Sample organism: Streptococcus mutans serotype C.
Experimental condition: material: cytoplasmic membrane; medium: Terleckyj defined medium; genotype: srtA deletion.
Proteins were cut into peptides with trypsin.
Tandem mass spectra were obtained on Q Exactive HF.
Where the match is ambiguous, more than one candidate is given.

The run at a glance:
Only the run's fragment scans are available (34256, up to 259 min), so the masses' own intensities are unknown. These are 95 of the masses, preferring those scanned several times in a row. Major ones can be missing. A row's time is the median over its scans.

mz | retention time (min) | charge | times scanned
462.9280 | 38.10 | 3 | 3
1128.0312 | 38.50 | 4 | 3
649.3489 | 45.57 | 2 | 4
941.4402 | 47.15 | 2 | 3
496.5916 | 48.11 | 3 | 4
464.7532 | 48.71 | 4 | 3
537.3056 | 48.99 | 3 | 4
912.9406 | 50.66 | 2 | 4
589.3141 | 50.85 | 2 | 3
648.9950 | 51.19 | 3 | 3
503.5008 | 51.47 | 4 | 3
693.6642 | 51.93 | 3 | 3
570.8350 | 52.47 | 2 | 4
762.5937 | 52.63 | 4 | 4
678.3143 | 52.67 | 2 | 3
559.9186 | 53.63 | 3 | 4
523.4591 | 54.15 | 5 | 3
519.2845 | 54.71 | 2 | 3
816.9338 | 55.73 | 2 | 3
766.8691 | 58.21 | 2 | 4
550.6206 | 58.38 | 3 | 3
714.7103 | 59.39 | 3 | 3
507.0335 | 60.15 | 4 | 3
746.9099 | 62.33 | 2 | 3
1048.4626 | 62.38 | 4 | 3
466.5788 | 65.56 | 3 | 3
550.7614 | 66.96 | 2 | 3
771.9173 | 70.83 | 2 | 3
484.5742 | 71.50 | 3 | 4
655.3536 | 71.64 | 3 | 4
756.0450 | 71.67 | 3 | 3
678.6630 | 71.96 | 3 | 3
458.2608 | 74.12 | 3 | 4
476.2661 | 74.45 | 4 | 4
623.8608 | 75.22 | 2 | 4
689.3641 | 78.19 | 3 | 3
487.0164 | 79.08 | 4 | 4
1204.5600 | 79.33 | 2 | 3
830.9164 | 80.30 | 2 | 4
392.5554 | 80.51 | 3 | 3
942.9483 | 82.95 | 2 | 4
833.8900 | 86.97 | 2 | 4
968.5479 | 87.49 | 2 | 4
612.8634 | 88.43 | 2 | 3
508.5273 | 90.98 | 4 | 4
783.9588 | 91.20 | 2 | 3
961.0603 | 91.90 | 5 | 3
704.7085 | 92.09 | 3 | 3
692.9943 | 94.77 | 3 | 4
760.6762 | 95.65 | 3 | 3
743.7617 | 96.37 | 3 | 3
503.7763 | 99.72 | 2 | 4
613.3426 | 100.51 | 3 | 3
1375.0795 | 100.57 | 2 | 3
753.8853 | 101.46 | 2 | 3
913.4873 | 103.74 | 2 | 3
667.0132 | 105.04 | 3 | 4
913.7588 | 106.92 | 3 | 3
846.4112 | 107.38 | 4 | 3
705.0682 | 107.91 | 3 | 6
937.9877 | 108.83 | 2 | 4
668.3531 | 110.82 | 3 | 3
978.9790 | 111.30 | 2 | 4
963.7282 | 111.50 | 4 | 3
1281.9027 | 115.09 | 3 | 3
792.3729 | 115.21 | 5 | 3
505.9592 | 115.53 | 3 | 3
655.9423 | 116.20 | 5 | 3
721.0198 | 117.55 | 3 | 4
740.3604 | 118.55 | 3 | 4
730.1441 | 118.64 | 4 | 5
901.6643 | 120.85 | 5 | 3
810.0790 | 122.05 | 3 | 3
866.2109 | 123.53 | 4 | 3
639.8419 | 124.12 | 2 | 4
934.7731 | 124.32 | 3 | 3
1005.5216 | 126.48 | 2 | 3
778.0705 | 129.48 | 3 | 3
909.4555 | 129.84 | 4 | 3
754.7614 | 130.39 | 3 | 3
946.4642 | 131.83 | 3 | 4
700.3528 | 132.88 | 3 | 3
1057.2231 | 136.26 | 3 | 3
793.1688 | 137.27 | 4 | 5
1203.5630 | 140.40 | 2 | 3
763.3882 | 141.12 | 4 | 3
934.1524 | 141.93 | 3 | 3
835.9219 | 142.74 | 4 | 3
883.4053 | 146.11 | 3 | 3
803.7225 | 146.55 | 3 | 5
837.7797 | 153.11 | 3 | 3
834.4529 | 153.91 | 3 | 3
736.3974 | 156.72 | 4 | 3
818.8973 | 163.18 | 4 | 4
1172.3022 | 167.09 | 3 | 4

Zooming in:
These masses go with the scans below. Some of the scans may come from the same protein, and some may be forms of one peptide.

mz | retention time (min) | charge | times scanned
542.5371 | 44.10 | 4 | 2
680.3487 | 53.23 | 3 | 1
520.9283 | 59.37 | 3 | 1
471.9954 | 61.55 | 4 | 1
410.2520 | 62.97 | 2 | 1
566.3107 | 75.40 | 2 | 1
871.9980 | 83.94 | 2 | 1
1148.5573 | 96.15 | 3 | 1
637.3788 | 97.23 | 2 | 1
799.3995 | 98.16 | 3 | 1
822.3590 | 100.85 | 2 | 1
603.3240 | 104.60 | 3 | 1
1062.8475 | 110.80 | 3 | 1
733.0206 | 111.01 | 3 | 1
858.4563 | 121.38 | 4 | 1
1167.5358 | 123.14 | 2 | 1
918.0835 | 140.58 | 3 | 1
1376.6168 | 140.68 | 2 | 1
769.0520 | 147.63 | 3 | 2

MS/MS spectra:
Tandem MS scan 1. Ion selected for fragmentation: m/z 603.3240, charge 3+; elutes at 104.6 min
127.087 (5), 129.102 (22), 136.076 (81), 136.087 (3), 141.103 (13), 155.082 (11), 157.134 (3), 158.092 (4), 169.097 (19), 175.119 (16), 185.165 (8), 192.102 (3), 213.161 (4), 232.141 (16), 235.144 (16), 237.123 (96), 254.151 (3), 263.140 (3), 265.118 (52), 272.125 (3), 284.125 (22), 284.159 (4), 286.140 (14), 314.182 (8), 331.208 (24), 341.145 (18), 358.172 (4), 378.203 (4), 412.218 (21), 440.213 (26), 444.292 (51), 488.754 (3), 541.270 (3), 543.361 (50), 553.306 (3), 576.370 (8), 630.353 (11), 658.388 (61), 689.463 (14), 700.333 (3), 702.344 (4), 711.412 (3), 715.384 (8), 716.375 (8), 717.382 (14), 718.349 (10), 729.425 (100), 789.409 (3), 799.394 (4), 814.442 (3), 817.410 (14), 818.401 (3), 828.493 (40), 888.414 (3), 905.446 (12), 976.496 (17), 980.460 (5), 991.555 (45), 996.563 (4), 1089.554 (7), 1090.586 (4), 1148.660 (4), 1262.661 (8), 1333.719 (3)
Peak assignments:
729.425: y7+
237.123: a2+
136.076: immonium Y
658.388: y6+
265.118: b2+
444.292: y4+
543.361: y5+
991.555: y9+
828.493: y8+
440.213: internal PADGV
331.208: y3+
284.125: internal PAD
169.097: internal PA
341.145: internal PADG
235.144: internal VY-CO
175.119: y1+
232.141: y2+
286.140: internal VAD
817.410: b8+
141.103: internal PA-CO
314.182: y3-NH3+
1262.661: y12+
185.165: internal VI-CO
378.203: b3+
158.092: y1-NH3+
213.161: internal VI
799.394: b8-H2O+
1333.719: y13+
263.140: internal VY
700.333: b7-H2O+
789.409: a8+
272.125: internal DGV
711.412: y7-H2O+
Suggested sequence: TYLPADGVYVADVIVGR
How sure: almost certain, 99%

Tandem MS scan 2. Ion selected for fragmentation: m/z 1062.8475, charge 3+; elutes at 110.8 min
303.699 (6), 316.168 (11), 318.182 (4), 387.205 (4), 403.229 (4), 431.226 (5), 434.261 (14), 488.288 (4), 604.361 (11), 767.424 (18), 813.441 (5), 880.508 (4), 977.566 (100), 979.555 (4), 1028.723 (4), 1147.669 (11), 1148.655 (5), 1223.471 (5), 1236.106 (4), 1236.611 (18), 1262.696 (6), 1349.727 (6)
Peak assignments:
977.566: y9+
767.424: y7+
434.261: y4+
1147.669: y11+
316.168: b3+
604.361: y6+
1349.727: y13+
1262.696: y12+
431.226: internal PIYG
1223.471: b11+
387.205: b4+
880.508: y8+
Suggested sequence: IAMAFDTDDNEQVGQTTSDGIPIYGISSIK
How sure: highly likely, 90%

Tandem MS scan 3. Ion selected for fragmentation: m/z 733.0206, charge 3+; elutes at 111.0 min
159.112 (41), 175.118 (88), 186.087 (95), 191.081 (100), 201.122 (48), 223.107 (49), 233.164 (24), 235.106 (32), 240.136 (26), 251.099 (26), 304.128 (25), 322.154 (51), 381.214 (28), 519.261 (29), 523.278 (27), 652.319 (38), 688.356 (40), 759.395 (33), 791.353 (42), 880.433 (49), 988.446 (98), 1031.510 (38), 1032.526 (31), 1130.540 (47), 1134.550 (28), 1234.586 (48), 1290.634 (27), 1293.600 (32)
Peak assignments:
186.087: b2+
880.433: y8+
201.122: y2-NH3+
1130.540: y10+
791.353: b7+
652.319: y6+
1293.600: y11+
381.214: y3+
523.278: y5+
Suggested sequence: GQYVDDLIYSYDLEAAYAK
How sure: highly likely, 90%

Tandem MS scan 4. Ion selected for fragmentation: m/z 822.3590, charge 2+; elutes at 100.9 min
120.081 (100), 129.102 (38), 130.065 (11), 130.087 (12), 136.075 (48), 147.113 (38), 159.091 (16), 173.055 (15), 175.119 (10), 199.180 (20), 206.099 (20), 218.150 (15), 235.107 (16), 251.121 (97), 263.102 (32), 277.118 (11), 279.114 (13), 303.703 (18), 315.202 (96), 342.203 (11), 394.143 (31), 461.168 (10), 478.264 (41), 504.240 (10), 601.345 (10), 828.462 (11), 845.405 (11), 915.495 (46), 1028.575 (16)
Peak assignments:
120.081: immonium F
251.121: a2+
315.202: y3+
136.075: immonium Y
478.264: y4+
129.102: y1-H2O+
147.113: y1+
263.102: internal FD
394.143: b3+
235.107: internal FD-CO
218.150: y2+
279.114: b2+
130.087: y1-NH3+
845.405: y7+
277.118: internal FE
Suggested sequence: MFDFEEGYFYPAK
How sure: almost certain, 99%

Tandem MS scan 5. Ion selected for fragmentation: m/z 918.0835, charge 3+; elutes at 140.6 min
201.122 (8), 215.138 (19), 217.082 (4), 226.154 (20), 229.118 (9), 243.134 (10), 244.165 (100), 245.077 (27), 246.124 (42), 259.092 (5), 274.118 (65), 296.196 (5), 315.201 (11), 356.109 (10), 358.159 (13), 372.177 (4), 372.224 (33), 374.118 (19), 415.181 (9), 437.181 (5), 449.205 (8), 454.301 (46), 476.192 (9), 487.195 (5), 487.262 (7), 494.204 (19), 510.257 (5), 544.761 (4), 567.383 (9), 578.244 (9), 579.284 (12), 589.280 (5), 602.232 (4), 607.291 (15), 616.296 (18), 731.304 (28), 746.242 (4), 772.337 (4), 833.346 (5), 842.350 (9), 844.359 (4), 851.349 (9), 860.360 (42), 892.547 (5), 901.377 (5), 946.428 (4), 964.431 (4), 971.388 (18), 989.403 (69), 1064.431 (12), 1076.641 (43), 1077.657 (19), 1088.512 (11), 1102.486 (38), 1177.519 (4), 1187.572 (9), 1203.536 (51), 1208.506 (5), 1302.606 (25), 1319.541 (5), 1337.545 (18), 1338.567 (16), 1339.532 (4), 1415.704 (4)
Peak assignments:
244.165: y2+
989.403: y9+
274.118: b2+
1203.536: y11+
860.360: y8+
246.124: a2+
1102.486: y10+
372.224: y4+
245.077: internal DE
1302.606: y12+
226.154: y2-H2O+
494.204: b4+
374.118: internal DEE
215.138: internal TL
616.296: y6+
1337.545: b11+
971.388: y9-H2O+
607.291: b5+
358.159: internal IDE
315.201: y3+
243.134: internal EI
356.109: internal DEE-H2O
476.192: b4-H2O+
415.181: internal GIDE
229.118: internal ID
851.349: b7+
842.350: y8-H2O+
449.205: internal YGID
201.122: internal VT
589.280: b5-H2O+
833.346: b7-H2O+
437.181: b3+
1319.541: b11-H2O+
259.092: internal EE
1208.506: b10+
1415.704: y13+
946.428: b8-H2O+
217.082: internal DE-CO
372.177: internal EEI
964.431: b8+
Suggested sequence: SWYGIDEIDEEIVTLEEDEDGAPK
How sure: almost certain, 99%

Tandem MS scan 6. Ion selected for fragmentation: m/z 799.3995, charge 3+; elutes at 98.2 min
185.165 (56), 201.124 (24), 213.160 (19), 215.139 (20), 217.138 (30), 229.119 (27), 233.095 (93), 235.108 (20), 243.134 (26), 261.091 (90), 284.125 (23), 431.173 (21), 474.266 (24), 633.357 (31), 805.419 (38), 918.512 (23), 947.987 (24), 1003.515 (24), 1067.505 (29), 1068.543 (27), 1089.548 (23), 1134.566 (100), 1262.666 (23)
Peak assignments:
1134.566: y10+
233.095: a2+
261.091: b2+
805.419: y7+
1067.505: b19-NH3++
229.119: y4-NH3++
1068.543: y19++
243.134: internal EL
1003.515: y18-NH3++
474.266: y4+
201.124: internal LS
1262.666: y11+
918.512: y8+
215.139: internal EL-CO
Suggested sequence: MELEVFAGQEKSELSMIEVAR
How sure: highly likely, 90%

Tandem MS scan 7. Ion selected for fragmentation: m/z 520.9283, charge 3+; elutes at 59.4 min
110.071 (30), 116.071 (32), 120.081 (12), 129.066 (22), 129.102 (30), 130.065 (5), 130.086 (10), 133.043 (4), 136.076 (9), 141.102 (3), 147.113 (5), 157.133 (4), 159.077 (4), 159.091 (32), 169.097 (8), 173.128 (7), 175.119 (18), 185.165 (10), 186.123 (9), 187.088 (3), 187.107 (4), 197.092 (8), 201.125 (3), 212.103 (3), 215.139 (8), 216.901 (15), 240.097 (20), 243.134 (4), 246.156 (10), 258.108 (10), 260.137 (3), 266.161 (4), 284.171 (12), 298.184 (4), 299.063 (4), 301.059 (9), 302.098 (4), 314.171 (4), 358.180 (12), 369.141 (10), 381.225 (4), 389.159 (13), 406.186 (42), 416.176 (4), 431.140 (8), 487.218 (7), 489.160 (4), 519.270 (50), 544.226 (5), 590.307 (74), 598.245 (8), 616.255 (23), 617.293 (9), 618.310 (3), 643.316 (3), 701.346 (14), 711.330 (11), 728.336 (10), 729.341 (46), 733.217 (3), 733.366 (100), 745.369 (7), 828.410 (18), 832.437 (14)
Peak assignments: none
Suggested sequence: unknown

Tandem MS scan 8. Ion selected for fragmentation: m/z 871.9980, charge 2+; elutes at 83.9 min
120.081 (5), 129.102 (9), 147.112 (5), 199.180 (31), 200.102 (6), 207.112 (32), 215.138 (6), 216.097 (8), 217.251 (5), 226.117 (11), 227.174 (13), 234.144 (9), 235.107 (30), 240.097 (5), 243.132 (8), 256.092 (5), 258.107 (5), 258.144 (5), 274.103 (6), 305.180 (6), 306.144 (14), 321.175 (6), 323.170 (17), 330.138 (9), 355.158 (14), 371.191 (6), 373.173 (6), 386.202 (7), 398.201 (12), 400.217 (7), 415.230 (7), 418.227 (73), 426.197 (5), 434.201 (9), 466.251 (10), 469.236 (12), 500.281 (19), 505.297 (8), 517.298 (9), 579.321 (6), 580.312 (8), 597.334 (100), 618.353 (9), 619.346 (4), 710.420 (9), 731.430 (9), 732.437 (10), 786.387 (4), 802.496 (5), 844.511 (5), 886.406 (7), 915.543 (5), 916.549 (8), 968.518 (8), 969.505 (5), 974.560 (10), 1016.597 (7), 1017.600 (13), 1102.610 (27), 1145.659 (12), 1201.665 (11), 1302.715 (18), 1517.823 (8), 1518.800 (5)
Peak assignments:
418.227: y4+
199.180: a2+
227.174: b2+
129.102: y1-H2O+
618.353: y6+
517.298: y5+
731.430: y7+
234.144: y2+
1016.597: y10+
400.217: y4-H2O+
373.173: internal GTDV
371.191: internal VPSS
321.175: y3+
274.103: internal GTD
844.511: y8+
147.112: y1+
256.092: internal GTD-H2O
915.543: y9+
Suggested sequence: LIGTDVQTAILTVPSSK
How sure: almost certain, 99%
Likely interfering peptide: SFAQPQESTTLESQLEQLPPQQK, charge 3, m/z 872.11; its peaks: b2+ 235.107, b3+ 306.144, b4+ 434.201, y4+ 500.281, y5+ 597.334, y6+ 710.420

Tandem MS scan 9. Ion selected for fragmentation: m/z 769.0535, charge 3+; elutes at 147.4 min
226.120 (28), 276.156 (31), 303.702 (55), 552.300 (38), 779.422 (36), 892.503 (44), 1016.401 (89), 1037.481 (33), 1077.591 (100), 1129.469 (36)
Peak assignments:
1077.591: y9+
1016.401: b8+
892.503: y7+
552.300: y4+
779.422: y6+
1129.469: b9+
276.156: y2+
226.120: b2-H2O+
Suggested sequence: DKEMYFSDLVNAIQVYLEK
How sure: highly likely, 90%

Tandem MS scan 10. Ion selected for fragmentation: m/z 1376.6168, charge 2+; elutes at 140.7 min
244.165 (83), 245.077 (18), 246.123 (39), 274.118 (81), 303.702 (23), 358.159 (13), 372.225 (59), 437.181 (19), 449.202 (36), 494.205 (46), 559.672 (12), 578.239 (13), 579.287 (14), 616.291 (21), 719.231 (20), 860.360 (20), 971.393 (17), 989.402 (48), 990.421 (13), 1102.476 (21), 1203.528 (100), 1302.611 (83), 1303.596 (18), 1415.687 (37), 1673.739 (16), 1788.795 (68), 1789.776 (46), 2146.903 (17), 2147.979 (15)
Same neutral mass as scan 5, at another charge and at about the same time. Shared peaks include that scan's y4+, y6+, y8+, y9+, y10+, y11+, y12+ and y13+.
Peak assignments:
1203.528: y11+
244.165: y2+
1302.611: y12+
274.118: b2+
1788.795: y16+
372.225: y4+
989.402: y9+
494.205: b4+
246.123: a2+
1415.687: y13+
449.202: internal YGID
616.291: y6+
1102.476: y10+
860.360: y8+
437.181: b3+
245.077: internal DE
971.393: y9-H2O+
358.159: internal IDE
Suggested sequence: SWYGIDEIDEEIVTLEEDEDGAPK
How sure: almost certain, 99%

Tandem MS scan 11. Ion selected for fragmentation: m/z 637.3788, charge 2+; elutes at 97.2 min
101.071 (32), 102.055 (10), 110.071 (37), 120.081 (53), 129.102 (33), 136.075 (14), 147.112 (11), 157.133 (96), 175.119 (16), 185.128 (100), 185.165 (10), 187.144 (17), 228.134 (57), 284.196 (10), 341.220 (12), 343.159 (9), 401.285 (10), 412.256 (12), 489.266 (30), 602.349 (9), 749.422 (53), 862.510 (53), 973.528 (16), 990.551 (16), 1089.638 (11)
Peak assignments:
185.128: b2+
157.133: a2+
228.134: internal VQ
120.081: immonium F
749.422: y6+
862.510: y7+
129.102: y1-H2O+
101.071: immonium Q
489.266: y4+
973.528: y8-NH3+
990.551: y8+
412.256: b4+
341.220: internal LVQ
1089.638: y9+
147.112: y1+
284.196: b3+
102.055: immonium E
602.349: y5+
343.159: internal NEV
Suggested sequence: ALVQIFLNEVK
How sure: almost certain, 99%

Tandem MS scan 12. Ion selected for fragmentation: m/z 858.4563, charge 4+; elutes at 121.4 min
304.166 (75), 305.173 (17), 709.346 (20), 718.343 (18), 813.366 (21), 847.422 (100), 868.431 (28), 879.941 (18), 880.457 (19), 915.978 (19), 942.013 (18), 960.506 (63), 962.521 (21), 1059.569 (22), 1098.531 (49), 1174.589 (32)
Peak assignments: none
Suggested sequence: none found

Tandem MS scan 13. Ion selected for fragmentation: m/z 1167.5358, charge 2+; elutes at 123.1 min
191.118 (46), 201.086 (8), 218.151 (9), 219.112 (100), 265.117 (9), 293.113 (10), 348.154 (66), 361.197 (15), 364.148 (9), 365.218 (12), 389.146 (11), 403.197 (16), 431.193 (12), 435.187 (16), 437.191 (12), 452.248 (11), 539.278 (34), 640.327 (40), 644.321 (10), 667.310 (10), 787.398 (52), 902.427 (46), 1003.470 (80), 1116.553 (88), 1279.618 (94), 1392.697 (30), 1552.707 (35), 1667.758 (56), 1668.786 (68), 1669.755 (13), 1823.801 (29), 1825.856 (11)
Peak assignments:
219.112: b2+
1279.618: y11+
1116.553: y10+
1003.470: y9+
348.154: b3+
1667.758: y14+
787.398: y7+
902.427: y8+
191.118: a2+
640.327: y6+
539.278: y5+
1392.697: y12+
435.187: internal YGVD
365.218: y3+
389.146: internal DC(+57.02)L
452.248: y4+
293.113: internal EY
667.310: b6+
265.117: internal EY-CO
364.148: internal AEY
218.151: y2+
201.086: internal AE
Suggested sequence: FAEYGVDC(+57.02)LYLTDFTSSFAK
How sure: almost certain, 99%

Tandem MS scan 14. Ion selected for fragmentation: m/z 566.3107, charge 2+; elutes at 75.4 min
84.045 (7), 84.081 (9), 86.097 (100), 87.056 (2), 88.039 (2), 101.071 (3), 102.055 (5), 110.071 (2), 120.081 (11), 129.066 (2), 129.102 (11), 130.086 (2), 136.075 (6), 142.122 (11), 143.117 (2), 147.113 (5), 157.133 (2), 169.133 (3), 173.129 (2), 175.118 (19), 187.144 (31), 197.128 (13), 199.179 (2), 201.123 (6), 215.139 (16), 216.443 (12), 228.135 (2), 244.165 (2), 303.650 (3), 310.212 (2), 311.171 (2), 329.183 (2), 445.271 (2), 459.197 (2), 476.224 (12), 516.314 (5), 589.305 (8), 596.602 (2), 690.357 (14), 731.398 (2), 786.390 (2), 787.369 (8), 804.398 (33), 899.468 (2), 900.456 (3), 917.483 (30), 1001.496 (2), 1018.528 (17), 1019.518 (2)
Peak assignments:
86.097: immonium L/I
804.398: y6+
187.144: a2+
917.483: y7+
175.118: y1+
1018.528: y8+
215.139: b2+
690.357: y5+
197.128: b2-H2O+
476.224: y3+
787.369: y6-NH3+
589.305: y4+
900.456: y7-NH3+
87.056: immonium N
786.390: y6-H2O+
311.171: internal TLN-H2O
1001.496: y8-NH3+
329.183: internal TLN
228.135: internal LN
899.468: y7-H2O+
88.039: immonium D
310.212: b3-H2O+
459.197: y3-NH3+
Suggested sequence: ITLNTIWDR
How sure: almost certain, 99%

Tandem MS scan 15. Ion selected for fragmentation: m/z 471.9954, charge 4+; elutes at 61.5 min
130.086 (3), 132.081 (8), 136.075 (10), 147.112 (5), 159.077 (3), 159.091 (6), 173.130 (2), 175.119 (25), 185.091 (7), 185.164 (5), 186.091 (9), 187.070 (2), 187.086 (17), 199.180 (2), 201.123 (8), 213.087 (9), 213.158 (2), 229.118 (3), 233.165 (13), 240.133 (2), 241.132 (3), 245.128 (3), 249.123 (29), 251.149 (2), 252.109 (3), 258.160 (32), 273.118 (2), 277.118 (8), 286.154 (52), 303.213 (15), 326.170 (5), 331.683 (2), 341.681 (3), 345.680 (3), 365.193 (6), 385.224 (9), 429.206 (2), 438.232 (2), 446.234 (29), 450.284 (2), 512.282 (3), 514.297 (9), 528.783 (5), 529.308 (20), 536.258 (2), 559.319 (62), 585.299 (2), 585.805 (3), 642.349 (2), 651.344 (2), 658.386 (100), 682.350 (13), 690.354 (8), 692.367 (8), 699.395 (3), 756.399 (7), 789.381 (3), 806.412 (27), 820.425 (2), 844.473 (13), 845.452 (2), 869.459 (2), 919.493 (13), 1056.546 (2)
Peak assignments:
249.123: a2+
806.412: y6+
175.119: y1+
529.308: y4+
303.213: y2+
919.493: y7+
136.075: immonium Y
690.354: internal PDLLNH
692.367: y5+
277.118: b2+
756.399: y12++
365.193: internal LNH
528.783: y8++
326.170: internal PDL
512.282: y4-NH3+
789.381: y6-NH3+
585.805: y9++
1056.546: y8+
869.459: y14++
642.349: y10++
Suggested sequence: FEPDLLNHINYPEKR
How sure: almost certain, 99%
Likely interfering peptide: VWVIGVDR, charge 2, m/z 472.27; its peaks: b2+ 286.154, b3+ 385.224, y4+ 446.234, y5+ 559.319, y6+ 658.386

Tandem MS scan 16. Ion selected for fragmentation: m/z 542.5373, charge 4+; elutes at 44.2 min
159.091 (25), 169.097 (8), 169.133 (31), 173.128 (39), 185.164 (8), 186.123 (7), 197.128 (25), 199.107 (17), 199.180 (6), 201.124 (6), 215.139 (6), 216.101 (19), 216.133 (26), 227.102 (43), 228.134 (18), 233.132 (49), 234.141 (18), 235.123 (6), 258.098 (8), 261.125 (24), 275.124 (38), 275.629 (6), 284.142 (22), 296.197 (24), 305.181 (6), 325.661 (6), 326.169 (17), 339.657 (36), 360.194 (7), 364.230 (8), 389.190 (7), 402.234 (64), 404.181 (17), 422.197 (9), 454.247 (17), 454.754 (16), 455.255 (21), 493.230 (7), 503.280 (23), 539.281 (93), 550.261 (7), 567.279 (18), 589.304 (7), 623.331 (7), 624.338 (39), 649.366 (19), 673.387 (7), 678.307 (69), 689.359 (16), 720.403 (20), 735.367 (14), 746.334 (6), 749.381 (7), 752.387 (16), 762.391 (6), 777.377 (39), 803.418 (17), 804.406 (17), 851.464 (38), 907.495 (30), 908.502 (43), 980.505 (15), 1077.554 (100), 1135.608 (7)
Peak assignments:
1077.554: y9+
539.281: y9++
678.307: b6+
777.377: b7+
624.338: y5+
275.124: b2+
851.464: y7+
339.657: b6++
326.169: internal VPE
404.181: b3-H2O+
752.387: y6+
980.505: y8+
735.367: y6-NH3+
422.197: b3+
389.190: b7++
493.230: b4+
749.381: a7+
275.629: b5++
746.334: internal PEVQYE
Suggested sequence: HHFAGQVITVPEVQYEGKK
How sure: almost certain, 99%

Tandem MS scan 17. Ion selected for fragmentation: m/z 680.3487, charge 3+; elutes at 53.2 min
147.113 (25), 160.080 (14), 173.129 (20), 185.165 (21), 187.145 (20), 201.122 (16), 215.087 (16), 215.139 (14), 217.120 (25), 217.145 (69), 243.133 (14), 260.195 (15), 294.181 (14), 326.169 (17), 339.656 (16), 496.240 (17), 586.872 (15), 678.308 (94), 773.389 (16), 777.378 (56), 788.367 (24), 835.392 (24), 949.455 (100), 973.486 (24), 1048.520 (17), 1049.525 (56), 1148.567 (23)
Compared with scan 16, the neutral mass is about 128.10 Da lighter. Shared peaks include that scan's b6+, b6++ and b7+. Shifted by that mass: that scan's y5+ to 496.240 (y4+ here), y9+ to 949.455 (y8+ here).
Peak assignments:
949.455: y8+
678.308: b6+
777.378: b7+
147.113: y1+
835.392: y7-NH3+
973.486: b9-H2O+
173.129: internal TV-CO
187.145: internal IT-CO
1048.520: y9+
496.240: y4+
326.169: internal VPE
339.656: b6++
201.122: internal TV
215.139: internal IT
Suggested sequence: HHFAGQVITVPEVQYEGK
How sure: highly likely, 90%

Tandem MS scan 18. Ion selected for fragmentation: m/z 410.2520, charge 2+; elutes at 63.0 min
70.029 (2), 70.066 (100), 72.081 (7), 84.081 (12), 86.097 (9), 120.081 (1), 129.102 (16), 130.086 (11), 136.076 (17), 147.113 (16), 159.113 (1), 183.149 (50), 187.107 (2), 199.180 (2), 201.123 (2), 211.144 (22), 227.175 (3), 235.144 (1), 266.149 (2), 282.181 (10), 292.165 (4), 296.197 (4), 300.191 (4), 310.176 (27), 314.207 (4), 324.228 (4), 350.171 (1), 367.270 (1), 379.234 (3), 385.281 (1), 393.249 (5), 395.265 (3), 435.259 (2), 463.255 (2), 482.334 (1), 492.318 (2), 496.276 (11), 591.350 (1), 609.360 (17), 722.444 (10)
Peak assignments: none
Suggested sequence: no peptide assigned

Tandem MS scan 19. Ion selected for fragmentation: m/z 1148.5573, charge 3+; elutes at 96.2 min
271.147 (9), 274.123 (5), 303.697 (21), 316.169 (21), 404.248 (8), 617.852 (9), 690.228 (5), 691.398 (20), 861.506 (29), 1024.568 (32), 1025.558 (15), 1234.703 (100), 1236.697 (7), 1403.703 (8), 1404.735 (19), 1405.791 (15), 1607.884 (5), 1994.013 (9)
Relative to scan 2, this peptide measures about 257.13 Da heavier. Shared peaks include that scan's b3+. Shifted by that mass: that scan's y4+ to 691.398 (y6+ here), y6+ to 861.506 (y8+ here), y7+ to 1024.568 (y9+ here), y9+ to 1234.703 (y11+ here).
Peak assignments:
1234.703: y11+
1024.568: y9+
861.506: y8+
316.169: b3+
691.398: y6+
1994.013: y19+
617.852: y11++
404.248: y3+
274.123: internal AMA
Suggested sequence: IAMAFDTDDNEQVGQTTSDGIPIYGISSIKEK
How sure: about even, 60%
Also possible: something else [about even, 40%]

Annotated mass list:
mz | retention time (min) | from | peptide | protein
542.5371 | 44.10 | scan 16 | HHFAGQVITVPEVQYEGKK | Riboflavin biosynthesis protein (A0AAX1K3T6)
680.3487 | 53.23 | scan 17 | HHFAGQVITVPEVQYEGK | Riboflavin biosynthesis protein (A0AAX1K3T6)
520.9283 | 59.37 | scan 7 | unknown | -
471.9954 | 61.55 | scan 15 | FEPDLLNHINYPEKR | Riboflavin biosynthesis protein (A0AAX1K3T6)
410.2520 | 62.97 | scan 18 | unknown | -
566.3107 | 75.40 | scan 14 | ITLNTIWDR | 6-phospho-beta-glucosidase (A0AAX1K4K0)
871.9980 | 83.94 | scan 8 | LIGTDVQTAILTVPSSK | rex
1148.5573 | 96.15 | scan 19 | IAMAFDTDDNEQVGQTTSDGIPIYGISSIKEK (uncertain) | rex, if the peptide is right
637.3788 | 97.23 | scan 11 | ALVQIFLNEVK | GNAT family N-acetyltransferase (A0AAX1K195)
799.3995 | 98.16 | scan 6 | MELEVFAGQEKSELSMIEVAR | rpoE
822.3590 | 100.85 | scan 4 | MFDFEEGYFYPAK | 6-phospho-beta-glucosidase (A0AAX1K4K0)
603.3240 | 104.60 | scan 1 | TYLPADGVYVADVIVGR | Riboflavin biosynthesis protein (A0AAX1K3T6)
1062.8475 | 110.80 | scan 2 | IAMAFDTDDNEQVGQTTSDGIPIYGISSIK | rex
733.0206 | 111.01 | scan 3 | GQYVDDLIYSYDLEAAYAK | GNAT family N-acetyltransferase (A0AAX1K195)
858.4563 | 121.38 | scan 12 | unknown | -
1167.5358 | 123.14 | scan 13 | FAEYGVDC(+57.02)LYLTDFTSSFAK | Riboflavin biosynthesis protein (A0AAX1K3T6)
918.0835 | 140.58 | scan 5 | SWYGIDEIDEEIVTLEEDEDGAPK | rpoE
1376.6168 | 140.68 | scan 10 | SWYGIDEIDEEIVTLEEDEDGAPK | rpoE
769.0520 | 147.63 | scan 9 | DKEMYFSDLVNAIQVYLEK | rpoE

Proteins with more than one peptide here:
- Scans 1, 13, 15, 16 and 17: 5 peptides of Riboflavin biosynthesis protein (IGS65_002560, A0AAX1K3T6). These scans cover residues 66-80, 84-103, 142-160 and 215-231 of its 306 residues.
- Scans 2 and 8: 2 peptides of Redox-sensing transcriptional repressor Rex (rex, Q8DU91). These scans cover residues 112-141 and 144-160 of its 213 residues. Scan 19 may belong here too.
- Scans 3 and 11: 2 peptides of GNAT family N-acetyltransferase (IGS65_007065, A0AAX1K195). These scans cover residues 95-105 and 145-163 of its 163 residues.
- Scans 4 and 14: 2 peptides of 6-phospho-beta-glucosidase (IGS65_002750, A0AAX1K4K0). These scans cover residues 55-67 and 359-367 of its 478 residues.
- Scans 5, 6, 9 and 10: 3 peptides of Probable DNA-directed RNA polymerase subunit delta (rpoE, Q8DWG2). These scans cover residues 1-21, 30-48 and 82-105 of its 194 residues.